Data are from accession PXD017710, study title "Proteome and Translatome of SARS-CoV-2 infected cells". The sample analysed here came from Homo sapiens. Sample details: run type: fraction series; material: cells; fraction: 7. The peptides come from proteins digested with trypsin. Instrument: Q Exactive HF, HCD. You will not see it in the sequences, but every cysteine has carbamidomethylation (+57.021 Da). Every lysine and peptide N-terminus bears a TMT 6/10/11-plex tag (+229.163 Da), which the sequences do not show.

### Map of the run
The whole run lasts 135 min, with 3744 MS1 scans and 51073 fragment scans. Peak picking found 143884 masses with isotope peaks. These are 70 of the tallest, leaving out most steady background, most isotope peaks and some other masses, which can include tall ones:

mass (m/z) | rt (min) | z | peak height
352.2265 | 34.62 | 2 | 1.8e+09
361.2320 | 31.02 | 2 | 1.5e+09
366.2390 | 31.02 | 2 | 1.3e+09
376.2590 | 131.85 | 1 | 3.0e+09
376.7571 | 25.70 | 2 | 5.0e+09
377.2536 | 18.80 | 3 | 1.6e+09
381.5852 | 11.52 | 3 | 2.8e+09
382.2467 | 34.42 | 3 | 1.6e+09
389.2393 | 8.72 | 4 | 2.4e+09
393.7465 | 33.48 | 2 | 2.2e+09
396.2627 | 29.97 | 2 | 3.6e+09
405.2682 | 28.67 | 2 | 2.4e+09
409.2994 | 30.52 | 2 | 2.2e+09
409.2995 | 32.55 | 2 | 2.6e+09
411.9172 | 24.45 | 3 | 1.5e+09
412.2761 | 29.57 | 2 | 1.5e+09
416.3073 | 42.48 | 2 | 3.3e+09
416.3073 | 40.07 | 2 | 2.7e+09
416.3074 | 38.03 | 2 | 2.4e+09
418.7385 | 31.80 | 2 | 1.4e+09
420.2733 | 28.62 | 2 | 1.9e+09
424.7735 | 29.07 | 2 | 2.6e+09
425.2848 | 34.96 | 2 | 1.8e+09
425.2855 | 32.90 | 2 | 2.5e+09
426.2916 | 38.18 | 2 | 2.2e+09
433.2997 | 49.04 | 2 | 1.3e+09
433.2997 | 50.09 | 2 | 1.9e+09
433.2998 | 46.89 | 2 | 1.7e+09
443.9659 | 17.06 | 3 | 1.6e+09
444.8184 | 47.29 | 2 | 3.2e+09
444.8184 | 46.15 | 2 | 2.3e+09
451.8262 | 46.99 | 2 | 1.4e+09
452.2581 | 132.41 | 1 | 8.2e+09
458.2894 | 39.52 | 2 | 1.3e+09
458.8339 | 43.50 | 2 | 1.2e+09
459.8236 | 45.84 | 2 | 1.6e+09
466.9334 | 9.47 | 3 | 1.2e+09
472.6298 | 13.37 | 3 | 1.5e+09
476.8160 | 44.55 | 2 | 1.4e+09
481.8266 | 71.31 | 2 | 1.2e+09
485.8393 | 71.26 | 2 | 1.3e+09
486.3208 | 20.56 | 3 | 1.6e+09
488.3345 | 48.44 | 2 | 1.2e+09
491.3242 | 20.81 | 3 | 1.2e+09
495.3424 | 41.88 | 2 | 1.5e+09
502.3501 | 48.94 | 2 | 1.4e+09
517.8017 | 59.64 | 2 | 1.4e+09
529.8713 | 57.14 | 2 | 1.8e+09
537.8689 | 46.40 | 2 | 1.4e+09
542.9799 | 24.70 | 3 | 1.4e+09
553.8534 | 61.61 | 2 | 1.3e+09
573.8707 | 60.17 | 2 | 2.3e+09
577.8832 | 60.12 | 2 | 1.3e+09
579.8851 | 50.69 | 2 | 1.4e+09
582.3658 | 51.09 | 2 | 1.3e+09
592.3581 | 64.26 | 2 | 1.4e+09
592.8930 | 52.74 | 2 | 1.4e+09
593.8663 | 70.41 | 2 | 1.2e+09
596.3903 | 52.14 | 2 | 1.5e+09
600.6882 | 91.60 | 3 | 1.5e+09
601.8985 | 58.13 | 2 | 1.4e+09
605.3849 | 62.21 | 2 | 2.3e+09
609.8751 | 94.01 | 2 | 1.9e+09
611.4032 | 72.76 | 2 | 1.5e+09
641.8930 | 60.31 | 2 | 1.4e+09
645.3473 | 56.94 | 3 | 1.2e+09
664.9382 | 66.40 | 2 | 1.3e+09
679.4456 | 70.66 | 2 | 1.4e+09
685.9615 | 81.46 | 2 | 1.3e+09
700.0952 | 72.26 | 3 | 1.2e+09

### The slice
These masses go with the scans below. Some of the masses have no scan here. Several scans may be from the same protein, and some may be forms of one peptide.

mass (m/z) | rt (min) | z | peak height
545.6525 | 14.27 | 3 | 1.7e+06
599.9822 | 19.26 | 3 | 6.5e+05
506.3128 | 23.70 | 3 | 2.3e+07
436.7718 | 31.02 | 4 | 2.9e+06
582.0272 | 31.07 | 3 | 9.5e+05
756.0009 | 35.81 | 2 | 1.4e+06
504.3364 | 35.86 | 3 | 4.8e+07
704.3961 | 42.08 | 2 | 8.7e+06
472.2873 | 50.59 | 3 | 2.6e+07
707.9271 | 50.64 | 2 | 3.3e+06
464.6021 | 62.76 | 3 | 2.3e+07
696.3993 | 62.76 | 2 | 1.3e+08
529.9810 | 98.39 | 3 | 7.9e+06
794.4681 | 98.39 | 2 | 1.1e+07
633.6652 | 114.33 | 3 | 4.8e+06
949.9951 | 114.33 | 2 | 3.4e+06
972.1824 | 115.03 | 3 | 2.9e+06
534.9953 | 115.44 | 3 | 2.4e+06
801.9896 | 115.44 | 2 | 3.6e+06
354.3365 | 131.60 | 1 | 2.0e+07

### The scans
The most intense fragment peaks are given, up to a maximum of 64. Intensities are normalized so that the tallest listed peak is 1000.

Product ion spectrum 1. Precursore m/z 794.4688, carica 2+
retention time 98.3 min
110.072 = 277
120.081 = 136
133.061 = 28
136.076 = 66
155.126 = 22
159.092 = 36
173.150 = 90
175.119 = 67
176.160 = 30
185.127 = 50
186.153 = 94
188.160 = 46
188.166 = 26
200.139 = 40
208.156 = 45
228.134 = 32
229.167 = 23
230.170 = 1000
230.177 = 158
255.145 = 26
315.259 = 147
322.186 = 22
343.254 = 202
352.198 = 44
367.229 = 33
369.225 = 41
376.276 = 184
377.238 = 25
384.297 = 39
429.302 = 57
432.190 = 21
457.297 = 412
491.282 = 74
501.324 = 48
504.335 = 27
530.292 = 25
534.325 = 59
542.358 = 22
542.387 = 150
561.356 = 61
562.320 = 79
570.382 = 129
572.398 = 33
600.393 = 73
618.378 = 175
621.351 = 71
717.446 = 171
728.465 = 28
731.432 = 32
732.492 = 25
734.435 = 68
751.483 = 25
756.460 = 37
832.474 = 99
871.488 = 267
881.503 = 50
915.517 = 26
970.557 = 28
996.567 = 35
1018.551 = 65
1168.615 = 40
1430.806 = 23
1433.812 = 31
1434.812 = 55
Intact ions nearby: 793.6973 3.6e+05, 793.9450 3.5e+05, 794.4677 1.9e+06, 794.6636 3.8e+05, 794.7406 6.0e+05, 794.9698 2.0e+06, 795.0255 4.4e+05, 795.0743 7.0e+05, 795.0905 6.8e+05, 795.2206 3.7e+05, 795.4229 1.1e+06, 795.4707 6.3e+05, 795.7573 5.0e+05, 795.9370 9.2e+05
Plausible peptides:
1. LNIWDVGGQK (confidence 0.99)
What each peak is:
imm W: 159.092
tag ion: 230.170
a1: 315.259
b1: 343.254
y1: 376.276
a2: 429.302
b2: 457.297
y2: 504.335
a3: 542.387
y3: 561.356
b3: 570.382
y4: 618.378
y5: 717.446
a4: 728.465
b4: 756.460
y6: 832.474
b5: 871.488
b6: 970.557
y7: 1018.551

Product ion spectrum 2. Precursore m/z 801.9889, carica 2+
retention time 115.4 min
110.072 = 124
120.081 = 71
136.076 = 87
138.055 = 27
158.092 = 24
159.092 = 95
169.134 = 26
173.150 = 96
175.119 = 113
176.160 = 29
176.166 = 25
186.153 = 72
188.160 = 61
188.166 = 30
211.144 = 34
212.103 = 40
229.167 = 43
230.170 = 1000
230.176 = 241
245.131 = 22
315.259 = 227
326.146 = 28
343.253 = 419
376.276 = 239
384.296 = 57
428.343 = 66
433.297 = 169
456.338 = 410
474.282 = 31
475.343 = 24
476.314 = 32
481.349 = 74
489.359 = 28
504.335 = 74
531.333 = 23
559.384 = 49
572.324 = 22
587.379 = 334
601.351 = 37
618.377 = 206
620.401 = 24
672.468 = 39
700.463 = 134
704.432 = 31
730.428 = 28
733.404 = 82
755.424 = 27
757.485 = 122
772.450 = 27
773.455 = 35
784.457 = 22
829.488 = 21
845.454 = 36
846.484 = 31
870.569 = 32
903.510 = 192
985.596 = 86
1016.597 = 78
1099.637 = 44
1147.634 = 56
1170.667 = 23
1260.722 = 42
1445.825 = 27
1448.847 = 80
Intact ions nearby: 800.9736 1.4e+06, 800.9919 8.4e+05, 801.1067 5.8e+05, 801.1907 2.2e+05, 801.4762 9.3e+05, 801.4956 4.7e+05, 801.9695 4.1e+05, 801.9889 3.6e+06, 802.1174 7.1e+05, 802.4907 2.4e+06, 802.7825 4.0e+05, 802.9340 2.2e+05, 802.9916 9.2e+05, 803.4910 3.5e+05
Plausible peptides:
1. LLMLGLDNAGK (confidence 0.99)
What each peak is:
tag ion: 230.170
internal-LM: 245.131
a1: 315.259
b1: 343.253
y1: 376.276
a2: 428.343
y2: 433.297
b2: 456.338
y3: 504.335
a3: 559.384
b3: 587.379
y4-NH3: 601.351
y4: 618.377
a4: 672.468
b4: 700.463
y5: 733.404
b5: 757.485
y6: 846.484
b6: 870.569
y7: 903.510
b7: 985.596
y8: 1016.597
b8: 1099.637
y9: 1147.634
b9: 1170.667
y10: 1260.722

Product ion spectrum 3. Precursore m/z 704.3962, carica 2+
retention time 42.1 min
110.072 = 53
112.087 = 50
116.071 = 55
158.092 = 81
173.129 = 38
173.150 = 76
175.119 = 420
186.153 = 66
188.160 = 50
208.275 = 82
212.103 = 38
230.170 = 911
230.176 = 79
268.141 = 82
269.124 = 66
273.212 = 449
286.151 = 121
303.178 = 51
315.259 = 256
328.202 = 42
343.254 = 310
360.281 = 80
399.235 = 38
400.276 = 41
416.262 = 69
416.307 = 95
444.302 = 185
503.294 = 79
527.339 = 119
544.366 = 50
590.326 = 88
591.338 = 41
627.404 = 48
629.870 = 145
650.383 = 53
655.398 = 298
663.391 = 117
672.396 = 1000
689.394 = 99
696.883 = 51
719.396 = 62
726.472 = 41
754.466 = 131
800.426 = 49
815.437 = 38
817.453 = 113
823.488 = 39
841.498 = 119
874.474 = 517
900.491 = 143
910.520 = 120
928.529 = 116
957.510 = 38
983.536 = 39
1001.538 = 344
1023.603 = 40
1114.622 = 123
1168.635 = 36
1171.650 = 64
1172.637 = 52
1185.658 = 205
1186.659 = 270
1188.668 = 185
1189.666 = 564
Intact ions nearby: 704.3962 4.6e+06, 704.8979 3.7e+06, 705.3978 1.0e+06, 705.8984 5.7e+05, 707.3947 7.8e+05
Plausible peptides:
1. LTM(+15.99)QVSSLQR (confidence 0.99)
What each peak is:
imm R-NH3: 112.087
y1-NH3: 158.092
y1: 175.119
tag ion: 230.170
y2-NH3: 286.151
y2: 303.178
a1: 315.259
b1: 343.254
y3-NH3: 399.235
y3: 416.262
a2: 416.307
b2: 444.302
y4: 503.294
b3-CH4SO: 527.339
y5: 590.326
b3: 591.338
b4-CH4SO: 655.398
prec-CH4SO(2+): 672.396
y6: 689.394
b4: 719.396
b5-CH4SO: 754.466
y7-NH3: 800.426
y7: 817.453
b6-CH4SO: 841.498
y8-CH4SO: 900.491
b7-CH4SO: 928.529
y9-CH4SO: 1001.538

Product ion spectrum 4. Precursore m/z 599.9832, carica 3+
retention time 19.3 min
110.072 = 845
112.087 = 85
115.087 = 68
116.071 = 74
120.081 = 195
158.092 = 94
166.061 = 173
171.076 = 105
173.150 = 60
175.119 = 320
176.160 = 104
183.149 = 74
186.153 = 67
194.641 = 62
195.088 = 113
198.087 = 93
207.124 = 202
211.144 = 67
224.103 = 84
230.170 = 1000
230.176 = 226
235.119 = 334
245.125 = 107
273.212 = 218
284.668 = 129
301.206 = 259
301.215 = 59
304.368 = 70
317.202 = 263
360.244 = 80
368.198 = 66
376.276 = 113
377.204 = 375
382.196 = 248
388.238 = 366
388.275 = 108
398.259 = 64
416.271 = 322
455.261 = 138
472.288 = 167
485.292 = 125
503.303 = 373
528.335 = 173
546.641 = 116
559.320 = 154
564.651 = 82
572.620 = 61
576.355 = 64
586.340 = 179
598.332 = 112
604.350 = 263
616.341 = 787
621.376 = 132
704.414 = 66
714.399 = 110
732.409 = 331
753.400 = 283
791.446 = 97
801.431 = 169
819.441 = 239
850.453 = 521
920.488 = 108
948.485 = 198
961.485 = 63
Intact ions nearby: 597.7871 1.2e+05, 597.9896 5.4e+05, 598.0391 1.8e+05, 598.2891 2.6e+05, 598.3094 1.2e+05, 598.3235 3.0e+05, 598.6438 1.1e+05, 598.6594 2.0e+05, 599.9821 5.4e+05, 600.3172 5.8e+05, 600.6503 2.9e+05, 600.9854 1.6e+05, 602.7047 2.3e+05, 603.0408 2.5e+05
Plausible peptides:
1. SVSTQSEPHGSPISR (confidence 0.99)
What each peak is:
imm H: 110.072
imm R-NH3: 112.087
y1-NH3: 158.092
y1: 175.119
internal-PI-CO: 183.149
internal-HG: 195.088
internal-PH-CO: 207.124
internal-PI: 211.144
tag ion: 230.170
internal-PH: 235.119
y2-NH3: 245.125
b1: 317.202
y7-H2O(2+): 368.198
y7(2+): 377.204
a2: 388.275
b2-H2O: 398.259
b2: 416.271
y4-NH3: 455.261
y4: 472.288
b3-H2O: 485.292
b3: 503.303
y5: 559.320
a4: 576.355
b4-H2O: 586.340
y6-H2O: 598.332
b4: 604.350
y6: 616.341
a5: 704.414
b5-H2O: 714.399
b5: 732.409
y7: 753.400
a6: 791.446
b6-H2O: 801.431
b6: 819.441
y8: 850.453
a7: 920.488
b7: 948.485
y9-H2O: 961.485

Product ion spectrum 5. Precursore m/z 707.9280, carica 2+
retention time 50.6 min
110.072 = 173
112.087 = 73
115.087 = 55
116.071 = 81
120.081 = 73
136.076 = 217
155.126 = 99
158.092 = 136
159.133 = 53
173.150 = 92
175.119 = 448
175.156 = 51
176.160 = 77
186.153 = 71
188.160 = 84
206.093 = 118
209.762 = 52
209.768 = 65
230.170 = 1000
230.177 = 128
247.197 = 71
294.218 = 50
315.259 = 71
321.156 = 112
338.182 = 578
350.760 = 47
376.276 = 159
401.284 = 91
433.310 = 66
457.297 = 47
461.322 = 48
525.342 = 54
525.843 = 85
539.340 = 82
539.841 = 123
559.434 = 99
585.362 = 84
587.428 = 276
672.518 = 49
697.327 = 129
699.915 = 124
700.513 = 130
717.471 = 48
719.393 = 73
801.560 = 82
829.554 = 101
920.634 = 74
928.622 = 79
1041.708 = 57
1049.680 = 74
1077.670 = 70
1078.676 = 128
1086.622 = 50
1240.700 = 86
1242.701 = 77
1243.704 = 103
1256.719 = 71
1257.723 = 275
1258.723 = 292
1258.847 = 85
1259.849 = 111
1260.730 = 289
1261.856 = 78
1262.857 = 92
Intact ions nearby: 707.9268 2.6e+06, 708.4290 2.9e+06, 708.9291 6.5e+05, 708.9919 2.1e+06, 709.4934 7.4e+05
Plausible peptides:
1. KLTFEYR (confidence 0.98)
What each peak is:
imm R-NH3: 112.087
imm F: 120.081
imm Y: 136.076
y1-NH3: 158.092
y1: 175.119
tag ion: 230.170
y2-NH3: 321.156
y2: 338.182
b5(2+): 539.340
a1: 559.434
b1: 587.428
a2: 672.518
y5-H2O: 697.327
b2: 700.513
b3: 801.560
a5: 1049.680
b5: 1077.670

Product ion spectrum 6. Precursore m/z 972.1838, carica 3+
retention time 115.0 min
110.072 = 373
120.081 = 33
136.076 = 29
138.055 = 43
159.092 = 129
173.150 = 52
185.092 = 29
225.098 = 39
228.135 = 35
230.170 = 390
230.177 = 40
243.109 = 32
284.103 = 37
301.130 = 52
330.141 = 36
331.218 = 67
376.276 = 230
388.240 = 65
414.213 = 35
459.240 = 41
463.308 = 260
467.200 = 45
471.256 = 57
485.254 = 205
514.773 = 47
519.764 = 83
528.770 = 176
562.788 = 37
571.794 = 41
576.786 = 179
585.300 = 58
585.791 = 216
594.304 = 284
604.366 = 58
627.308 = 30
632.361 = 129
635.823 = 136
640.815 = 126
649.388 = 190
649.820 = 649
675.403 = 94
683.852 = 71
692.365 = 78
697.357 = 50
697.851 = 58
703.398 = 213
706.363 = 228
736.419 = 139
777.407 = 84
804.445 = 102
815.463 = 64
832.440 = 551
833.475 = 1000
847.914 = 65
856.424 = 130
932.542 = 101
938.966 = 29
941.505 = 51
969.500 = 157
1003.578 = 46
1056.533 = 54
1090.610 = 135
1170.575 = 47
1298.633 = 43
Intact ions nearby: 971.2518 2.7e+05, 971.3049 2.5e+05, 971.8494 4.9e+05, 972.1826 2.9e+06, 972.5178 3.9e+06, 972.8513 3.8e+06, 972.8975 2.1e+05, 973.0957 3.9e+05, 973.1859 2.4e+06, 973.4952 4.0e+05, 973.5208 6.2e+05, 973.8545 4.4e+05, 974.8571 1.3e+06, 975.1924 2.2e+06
Plausible peptides:
1. TGPFAEHSNQLWNISAVPSWSK (confidence 0.99)
What each peak is:
imm H: 110.072
imm F: 120.081
imm W: 159.092
internal-PS: 185.092
internal-HS: 225.098
internal-NI: 228.135
tag ion: 230.170
internal-NQ: 243.109
internal-WN: 301.130
internal-SNQ: 330.141
b1: 331.218
y1: 376.276
b2: 388.240
internal-LWN: 414.213
y2: 463.308
internal-HSNQ: 467.200
b7(2+): 485.254
b8-H2O(2+): 519.764
b8(2+): 528.770
b9-H2O(2+): 576.786
b9(2+): 585.791
a4: 604.366
b4: 632.361
b10-H2O(2+): 640.815
y3: 649.388
b10(2+): 649.820
a5: 675.403
b11-H2O(2+): 697.357
b11-NH3(2+): 697.851
b5: 703.398
b11(2+): 706.363
y4: 736.419
a6: 804.445
y5-H2O: 815.463
b6: 832.440
y5: 833.475
b13-NH3(2+): 847.914
b13(2+): 856.424
y6: 932.542
a7: 941.505
b7: 969.500
y7: 1003.578
b8: 1056.533
y8: 1090.610
b9: 1170.575
b10: 1298.633

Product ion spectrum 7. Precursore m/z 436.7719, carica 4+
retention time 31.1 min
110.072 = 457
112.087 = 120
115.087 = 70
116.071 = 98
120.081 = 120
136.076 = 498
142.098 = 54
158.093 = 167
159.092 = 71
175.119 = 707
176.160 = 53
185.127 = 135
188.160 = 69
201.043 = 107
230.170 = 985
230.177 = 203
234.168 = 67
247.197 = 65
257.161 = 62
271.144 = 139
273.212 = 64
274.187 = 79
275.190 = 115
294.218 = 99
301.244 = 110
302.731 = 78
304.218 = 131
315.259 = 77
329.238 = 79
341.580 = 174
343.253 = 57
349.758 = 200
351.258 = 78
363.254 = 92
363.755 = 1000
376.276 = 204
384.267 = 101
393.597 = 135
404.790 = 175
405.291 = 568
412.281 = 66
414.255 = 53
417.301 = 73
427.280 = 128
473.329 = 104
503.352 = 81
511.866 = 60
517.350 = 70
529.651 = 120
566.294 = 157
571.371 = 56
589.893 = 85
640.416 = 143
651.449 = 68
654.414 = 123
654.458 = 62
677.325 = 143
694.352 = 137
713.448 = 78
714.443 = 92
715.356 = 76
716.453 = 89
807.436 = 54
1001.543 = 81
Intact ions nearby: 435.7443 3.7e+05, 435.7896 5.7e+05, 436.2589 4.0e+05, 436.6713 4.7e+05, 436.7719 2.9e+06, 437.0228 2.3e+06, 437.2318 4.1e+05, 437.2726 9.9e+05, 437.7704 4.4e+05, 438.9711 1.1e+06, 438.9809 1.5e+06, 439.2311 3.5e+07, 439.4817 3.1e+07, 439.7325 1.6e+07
Plausible peptides:
1. KRPPLQEYVR (confidence 0.99)
What each peak is:
imm R-NH3: 112.087
imm Y: 136.076
y1-NH3: 158.093
y1: 175.119
tag ion: 230.170
y2-NH3: 257.161
y2: 274.187
b1(2+): 294.218
b2-NH3(2+): 363.755
b6(3+): 393.597
b3-NH3(2+): 412.281
b5-NH3(2+): 517.350
y4: 566.294
b6(2+): 589.893
b7(2+): 654.414
y5-NH3: 677.325
y5: 694.352
y6: 807.436
y8: 1001.543

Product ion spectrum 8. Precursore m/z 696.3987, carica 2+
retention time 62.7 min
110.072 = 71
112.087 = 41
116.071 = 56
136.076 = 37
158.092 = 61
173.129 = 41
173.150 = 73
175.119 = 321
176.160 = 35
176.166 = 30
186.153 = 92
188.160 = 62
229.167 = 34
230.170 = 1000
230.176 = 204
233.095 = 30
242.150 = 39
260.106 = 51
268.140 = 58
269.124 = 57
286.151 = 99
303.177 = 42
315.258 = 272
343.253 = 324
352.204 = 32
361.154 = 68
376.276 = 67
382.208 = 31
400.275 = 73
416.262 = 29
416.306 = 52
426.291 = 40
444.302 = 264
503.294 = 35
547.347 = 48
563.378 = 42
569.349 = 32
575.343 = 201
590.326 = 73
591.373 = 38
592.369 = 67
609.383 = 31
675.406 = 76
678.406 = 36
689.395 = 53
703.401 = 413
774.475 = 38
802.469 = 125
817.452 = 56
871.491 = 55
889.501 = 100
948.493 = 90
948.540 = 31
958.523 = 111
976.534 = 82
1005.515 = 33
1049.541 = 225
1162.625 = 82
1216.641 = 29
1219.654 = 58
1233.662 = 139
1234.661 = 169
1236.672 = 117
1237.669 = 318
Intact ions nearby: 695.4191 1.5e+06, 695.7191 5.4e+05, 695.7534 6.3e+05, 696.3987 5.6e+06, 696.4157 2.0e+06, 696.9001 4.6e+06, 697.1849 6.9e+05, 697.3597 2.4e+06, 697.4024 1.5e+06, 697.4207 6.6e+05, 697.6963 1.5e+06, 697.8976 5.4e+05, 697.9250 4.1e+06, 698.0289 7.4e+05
Relative to scan 3, this peptide measures about 16.00 Da lighter. Recurring here: scan 3's b2, y1, y2, y3, y4, y5, y6 and y7. Shifted by that mass: that scan's b3 to 575.343, b4 to 703.401.
Plausible peptides:
1. LTMQVSSLQR (confidence 0.99)
What each peak is:
imm R-NH3: 112.087
y1-NH3: 158.092
y1: 175.119
tag ion: 230.170
internal-TM: 233.095
internal-LQ: 242.150
internal-MQ: 260.106
y2-NH3: 286.151
y2: 303.177
a1: 315.258
b1: 343.253
internal-TMQ: 361.154
y3: 416.262
a2: 416.306
b2-H2O: 426.291
b2: 444.302
y4: 503.294
a3: 547.347
b3: 575.343
y5: 590.326
a4: 675.406
y6: 689.395
b4: 703.401
a5: 774.475
b5: 802.469
y7: 817.452
b6-H2O: 871.491
b6: 889.501
y8: 948.493
a7: 948.540
b7-H2O: 958.523
b7: 976.534
y9: 1049.541

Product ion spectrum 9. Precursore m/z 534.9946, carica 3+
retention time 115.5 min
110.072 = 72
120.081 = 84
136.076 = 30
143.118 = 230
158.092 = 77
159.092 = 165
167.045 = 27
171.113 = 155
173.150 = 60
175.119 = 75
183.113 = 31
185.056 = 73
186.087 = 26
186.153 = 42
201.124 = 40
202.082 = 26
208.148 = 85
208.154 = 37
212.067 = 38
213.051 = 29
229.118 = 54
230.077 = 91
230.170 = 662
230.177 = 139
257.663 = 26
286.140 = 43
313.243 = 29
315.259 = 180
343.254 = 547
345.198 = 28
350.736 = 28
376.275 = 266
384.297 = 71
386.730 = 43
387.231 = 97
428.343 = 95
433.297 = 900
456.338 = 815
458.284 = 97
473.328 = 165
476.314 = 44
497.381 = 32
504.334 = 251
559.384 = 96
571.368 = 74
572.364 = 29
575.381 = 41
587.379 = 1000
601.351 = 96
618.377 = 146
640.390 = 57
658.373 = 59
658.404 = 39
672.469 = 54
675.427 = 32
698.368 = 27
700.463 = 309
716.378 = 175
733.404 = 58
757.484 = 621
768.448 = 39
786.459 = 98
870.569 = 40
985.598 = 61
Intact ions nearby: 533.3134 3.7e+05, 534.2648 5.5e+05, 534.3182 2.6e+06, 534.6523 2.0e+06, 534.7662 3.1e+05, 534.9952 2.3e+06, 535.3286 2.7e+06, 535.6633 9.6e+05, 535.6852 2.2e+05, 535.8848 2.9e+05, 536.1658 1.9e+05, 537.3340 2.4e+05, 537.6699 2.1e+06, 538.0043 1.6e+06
The same neutral mass as scan 2, at another charge and at about the same time. Shared peaks include scan 2's b5, b6, b7, y1, y2, y3, y4 and y5.
Plausible peptides:
1. LLMLGLDNAGK (confidence 0.99)
What each peak is:
internal-LG-CO: 143.118
internal-NA-CO: 158.092
internal-LG: 171.113
internal-NA: 186.087
internal-LD-CO: 201.124
internal-DN-CO: 202.082
internal-LD: 229.118
internal-DN: 230.077
tag ion: 230.170
internal-GLD: 286.140
a1: 315.259
b1: 343.254
y1: 376.275
a2: 428.343
y2: 433.297
b2: 456.338
y3: 504.334
a3: 559.384
b3: 587.379
y4-NH3: 601.351
y4: 618.377
a4: 672.469
b4: 700.463
y5-NH3: 716.378
y5: 733.404
b5: 757.484
b6: 870.569
b7: 985.598

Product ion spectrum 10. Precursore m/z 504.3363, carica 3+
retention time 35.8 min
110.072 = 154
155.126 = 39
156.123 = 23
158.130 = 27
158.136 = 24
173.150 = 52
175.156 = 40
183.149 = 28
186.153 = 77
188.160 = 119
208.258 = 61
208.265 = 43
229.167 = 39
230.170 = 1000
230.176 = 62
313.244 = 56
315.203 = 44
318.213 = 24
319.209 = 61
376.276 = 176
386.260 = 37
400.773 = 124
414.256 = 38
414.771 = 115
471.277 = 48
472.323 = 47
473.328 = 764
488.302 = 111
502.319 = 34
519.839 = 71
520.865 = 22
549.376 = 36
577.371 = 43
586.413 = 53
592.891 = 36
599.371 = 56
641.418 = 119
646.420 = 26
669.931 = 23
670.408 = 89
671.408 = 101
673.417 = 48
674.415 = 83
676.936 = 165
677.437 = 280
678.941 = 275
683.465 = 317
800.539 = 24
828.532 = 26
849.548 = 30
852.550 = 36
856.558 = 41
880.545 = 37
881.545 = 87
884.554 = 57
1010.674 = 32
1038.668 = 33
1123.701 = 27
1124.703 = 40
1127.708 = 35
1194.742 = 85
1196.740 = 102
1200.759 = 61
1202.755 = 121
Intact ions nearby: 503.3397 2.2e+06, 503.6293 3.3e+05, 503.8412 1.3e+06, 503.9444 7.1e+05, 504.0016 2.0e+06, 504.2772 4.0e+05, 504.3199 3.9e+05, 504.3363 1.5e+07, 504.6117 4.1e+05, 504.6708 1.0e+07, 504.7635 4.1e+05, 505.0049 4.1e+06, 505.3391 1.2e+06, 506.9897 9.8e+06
Plausible peptides:
1. PSGKPLPK (confidence 0.99)
What each peak is:
tag ion: 230.170
y1: 376.276
a2: 386.260
b2: 414.256
b4(2+): 414.771
b3: 471.277
y2: 473.328
internal-SGK: 502.319
b6(2+): 519.839
y5(2+): 520.865
y6(2+): 549.376
y3: 586.413
y7(2+): 592.891
internal-SGKP: 599.371
y4: 683.465
a4: 800.539
b4: 828.532
a6: 1010.674
b6: 1038.668

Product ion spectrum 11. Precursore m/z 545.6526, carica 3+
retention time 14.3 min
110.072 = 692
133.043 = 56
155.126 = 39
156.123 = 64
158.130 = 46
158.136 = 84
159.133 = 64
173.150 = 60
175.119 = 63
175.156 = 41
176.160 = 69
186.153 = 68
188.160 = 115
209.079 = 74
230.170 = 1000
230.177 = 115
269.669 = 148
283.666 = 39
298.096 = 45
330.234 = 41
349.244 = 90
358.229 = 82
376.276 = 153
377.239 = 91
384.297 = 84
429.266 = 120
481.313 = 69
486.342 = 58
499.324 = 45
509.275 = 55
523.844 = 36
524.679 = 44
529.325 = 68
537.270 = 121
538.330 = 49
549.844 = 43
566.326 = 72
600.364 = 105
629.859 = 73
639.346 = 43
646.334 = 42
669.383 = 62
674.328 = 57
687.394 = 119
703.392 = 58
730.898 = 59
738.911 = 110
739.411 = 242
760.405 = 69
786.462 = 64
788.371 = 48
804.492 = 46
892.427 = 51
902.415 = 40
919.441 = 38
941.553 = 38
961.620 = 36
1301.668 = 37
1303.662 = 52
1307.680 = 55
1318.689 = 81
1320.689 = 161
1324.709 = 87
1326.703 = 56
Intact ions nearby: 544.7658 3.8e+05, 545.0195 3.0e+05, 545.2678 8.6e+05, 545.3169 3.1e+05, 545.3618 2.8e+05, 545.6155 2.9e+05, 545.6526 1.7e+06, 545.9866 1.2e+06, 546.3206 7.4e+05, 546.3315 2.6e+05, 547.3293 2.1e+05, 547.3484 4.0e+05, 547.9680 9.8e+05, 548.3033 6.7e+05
Plausible peptides:
1. FCHNNKK (confidence 0.99)
What each peak is:
imm H: 110.072
imm C(cam): 133.043
tag ion: 230.170
a1: 349.244
y1: 376.276
b1: 377.239
y4(2+): 481.313
a2: 509.275
b2: 537.270
y5(2+): 549.844
y6(2+): 629.859
a3: 646.334
b3: 674.328
b4: 788.371
b5: 902.415
y4: 961.620

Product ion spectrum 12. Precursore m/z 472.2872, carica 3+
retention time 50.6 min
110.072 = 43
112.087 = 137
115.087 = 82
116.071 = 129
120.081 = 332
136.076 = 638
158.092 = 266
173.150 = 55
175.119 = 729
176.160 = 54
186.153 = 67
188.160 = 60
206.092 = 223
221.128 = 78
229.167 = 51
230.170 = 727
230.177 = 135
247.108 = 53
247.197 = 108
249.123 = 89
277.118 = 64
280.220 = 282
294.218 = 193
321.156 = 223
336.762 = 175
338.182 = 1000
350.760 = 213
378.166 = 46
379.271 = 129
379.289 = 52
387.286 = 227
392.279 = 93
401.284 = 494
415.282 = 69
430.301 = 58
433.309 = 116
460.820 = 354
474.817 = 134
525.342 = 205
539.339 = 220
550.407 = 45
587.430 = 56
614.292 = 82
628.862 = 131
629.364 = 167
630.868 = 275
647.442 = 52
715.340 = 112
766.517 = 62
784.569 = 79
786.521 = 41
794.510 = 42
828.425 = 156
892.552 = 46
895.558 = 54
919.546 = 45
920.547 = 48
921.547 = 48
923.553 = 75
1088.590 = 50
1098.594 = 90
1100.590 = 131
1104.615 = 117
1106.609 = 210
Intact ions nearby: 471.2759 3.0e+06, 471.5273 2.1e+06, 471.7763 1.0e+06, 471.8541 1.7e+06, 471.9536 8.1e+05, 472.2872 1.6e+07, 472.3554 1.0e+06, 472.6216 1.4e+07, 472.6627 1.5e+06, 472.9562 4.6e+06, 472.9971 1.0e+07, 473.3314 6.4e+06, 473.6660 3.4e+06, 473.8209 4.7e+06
Same neutral mass as scan 5, in a different charge state and at about the same time. Recurring here: that scan's b1, b5(2+), y1 and y2.
Plausible peptides:
1. KLTFEYR (confidence 0.99)
What each peak is:
imm R-NH3: 112.087
imm F: 120.081
imm Y: 136.076
y1-NH3: 158.092
y1: 175.119
internal-TF-CO: 221.128
tag ion: 230.170
internal-TF: 249.123
internal-FE: 277.118
b1(2+): 294.218
y2-NH3: 321.156
y2: 338.182
b2(2+): 350.760
internal-TFE: 378.166
b3-H2O(2+): 392.279
b3(2+): 401.284
b4(2+): 474.817
b5(2+): 539.339
b1: 587.430
y4: 614.292
y5: 715.340
y6: 828.425

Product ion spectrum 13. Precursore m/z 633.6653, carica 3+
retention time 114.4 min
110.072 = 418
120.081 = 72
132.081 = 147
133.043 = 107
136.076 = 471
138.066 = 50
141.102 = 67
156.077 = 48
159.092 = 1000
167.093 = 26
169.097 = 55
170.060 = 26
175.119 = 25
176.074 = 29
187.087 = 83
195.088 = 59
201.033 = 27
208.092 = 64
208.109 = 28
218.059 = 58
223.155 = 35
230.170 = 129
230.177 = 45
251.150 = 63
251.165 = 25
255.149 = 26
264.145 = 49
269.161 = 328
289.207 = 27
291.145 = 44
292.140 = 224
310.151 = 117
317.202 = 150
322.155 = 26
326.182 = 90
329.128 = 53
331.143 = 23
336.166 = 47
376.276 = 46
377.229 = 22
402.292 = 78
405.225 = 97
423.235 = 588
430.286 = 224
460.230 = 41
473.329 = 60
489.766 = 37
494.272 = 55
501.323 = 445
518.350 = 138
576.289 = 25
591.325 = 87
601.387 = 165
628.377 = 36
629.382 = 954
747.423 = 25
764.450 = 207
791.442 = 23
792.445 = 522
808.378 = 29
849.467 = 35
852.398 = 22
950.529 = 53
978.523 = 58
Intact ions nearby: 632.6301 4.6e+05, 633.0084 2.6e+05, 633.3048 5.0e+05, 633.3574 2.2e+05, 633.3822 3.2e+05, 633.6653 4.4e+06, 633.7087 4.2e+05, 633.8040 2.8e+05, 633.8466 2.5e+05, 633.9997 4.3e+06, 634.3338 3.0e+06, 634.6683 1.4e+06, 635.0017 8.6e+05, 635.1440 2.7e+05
Plausible peptides:
1. SIAQYWLGCPAPGHL (confidence 0.99)
What each peak is:
imm H: 110.072
imm C(cam): 133.043
imm Y: 136.076
internal-PA-CO: 141.102
imm W: 159.092
internal-GH-CO: 167.093
internal-PA: 169.097
internal-GH: 195.088
internal-GC: 218.059
tag ion: 230.170
y2-H2O: 251.150
y2: 269.161
a1: 289.207
internal-PGH: 292.140
b1: 317.202
y3: 326.182
internal-CPA: 329.128
internal-LGC: 331.143
a2: 402.292
y4-H2O: 405.225
y4: 423.235
b2: 430.286
internal-PAPGH: 460.230
a3: 473.329
y5: 494.272
b3: 501.323
y6: 591.325
a4: 601.387
b4: 629.382
a5: 764.450
b5: 792.445
y8: 808.378
a6: 950.529
b6: 978.523

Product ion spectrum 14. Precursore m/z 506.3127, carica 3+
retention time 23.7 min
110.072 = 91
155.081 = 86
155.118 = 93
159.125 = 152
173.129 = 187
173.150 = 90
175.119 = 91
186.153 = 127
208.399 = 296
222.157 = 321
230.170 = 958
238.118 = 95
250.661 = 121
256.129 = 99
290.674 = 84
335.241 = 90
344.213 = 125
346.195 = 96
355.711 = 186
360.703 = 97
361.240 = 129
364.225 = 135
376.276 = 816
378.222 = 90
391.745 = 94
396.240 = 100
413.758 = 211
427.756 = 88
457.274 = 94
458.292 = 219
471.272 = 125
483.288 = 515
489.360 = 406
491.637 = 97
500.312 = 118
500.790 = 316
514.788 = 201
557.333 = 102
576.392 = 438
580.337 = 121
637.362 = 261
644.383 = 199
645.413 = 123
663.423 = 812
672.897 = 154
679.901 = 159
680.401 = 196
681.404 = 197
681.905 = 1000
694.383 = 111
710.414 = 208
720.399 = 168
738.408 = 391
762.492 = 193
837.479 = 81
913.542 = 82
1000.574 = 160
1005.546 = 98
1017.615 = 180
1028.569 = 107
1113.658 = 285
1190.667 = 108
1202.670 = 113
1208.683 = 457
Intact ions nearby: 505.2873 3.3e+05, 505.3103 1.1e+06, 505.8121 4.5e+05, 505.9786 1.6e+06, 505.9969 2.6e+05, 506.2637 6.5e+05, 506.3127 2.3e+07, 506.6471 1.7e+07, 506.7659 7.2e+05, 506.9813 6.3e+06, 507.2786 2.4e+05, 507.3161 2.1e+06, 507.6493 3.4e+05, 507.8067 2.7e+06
Plausible peptides:
1. NRPGTVSSLK (confidence 0.99)
What each peak is:
internal-PG: 155.081
tag ion: 230.170
internal-PGT-H2O: 238.118
b2(2+): 250.661
internal-PGT: 256.129
b3-NH3(2+): 290.674
b1: 344.213
y1: 376.276
b5(2+): 378.222
b6(2+): 427.756
b7(2+): 471.272
b2-NH3: 483.288
y2: 489.360
b2: 500.312
b8(2+): 514.788
y3: 576.392
b3-NH3: 580.337
b4-NH3: 637.362
y4-H2O: 645.413
y4: 663.423
b5-NH3: 738.408
y5: 762.492
b6-NH3: 837.479
a8: 1000.574
y8: 1017.615
b8: 1028.569

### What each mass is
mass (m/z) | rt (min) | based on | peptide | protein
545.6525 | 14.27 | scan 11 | FCHNNKK | EIF5
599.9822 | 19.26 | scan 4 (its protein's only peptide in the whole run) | SVSTQSEPHGSPISR | VARS2 (rests on one peptide)
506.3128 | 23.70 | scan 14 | NRPGTVSSLK | DEK
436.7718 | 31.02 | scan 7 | KRPPLQEYVR | UPF2
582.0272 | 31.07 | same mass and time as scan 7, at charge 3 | KRPPLQEYVR | UPF2
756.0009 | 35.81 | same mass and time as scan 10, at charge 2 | PSGKPLPK | DEK
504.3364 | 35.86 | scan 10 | PSGKPLPK | DEK
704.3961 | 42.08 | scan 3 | LTM(+15.99)QVSSLQR | DEK
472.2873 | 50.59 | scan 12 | KLTFEYR | PTPA
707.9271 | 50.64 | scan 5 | KLTFEYR | PTPA
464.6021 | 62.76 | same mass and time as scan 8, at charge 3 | LTMQVSSLQR | DEK
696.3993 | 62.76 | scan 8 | LTMQVSSLQR | DEK
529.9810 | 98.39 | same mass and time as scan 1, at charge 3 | LNIWDVGGQK | ARL2
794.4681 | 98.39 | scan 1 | LNIWDVGGQK | ARL2
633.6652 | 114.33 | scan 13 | SIAQYWLGCPAPGHL | VTN
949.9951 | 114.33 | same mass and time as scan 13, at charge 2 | SIAQYWLGCPAPGHL | VTN
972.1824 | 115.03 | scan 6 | TGPFAEHSNQLWNISAVPSWSK | PTPA
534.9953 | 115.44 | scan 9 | LLMLGLDNAGK | ARL2
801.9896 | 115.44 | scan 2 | LLMLGLDNAGK | ARL2
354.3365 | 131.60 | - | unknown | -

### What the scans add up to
- Scans 1, 2 and 9: 2 peptides of ADP-ribosylation factor-like protein 2 (ARL2, P36404). These scans cover residues 19-29 and 62-71 of its 184 residues.
- Scans 3, 8, 10 and 14: 3 peptides of Protein DEK (DEK, P35659). These scans cover residues 66-75, 115-124 and 188-195 of its 375 residues.
- Scans 5, 6 and 12: 2 peptides of Serine/threonine-protein phosphatase 2A activator (PTPA, Q15257). These scans cover residues 63-69 and 300-321 of its 358 residues.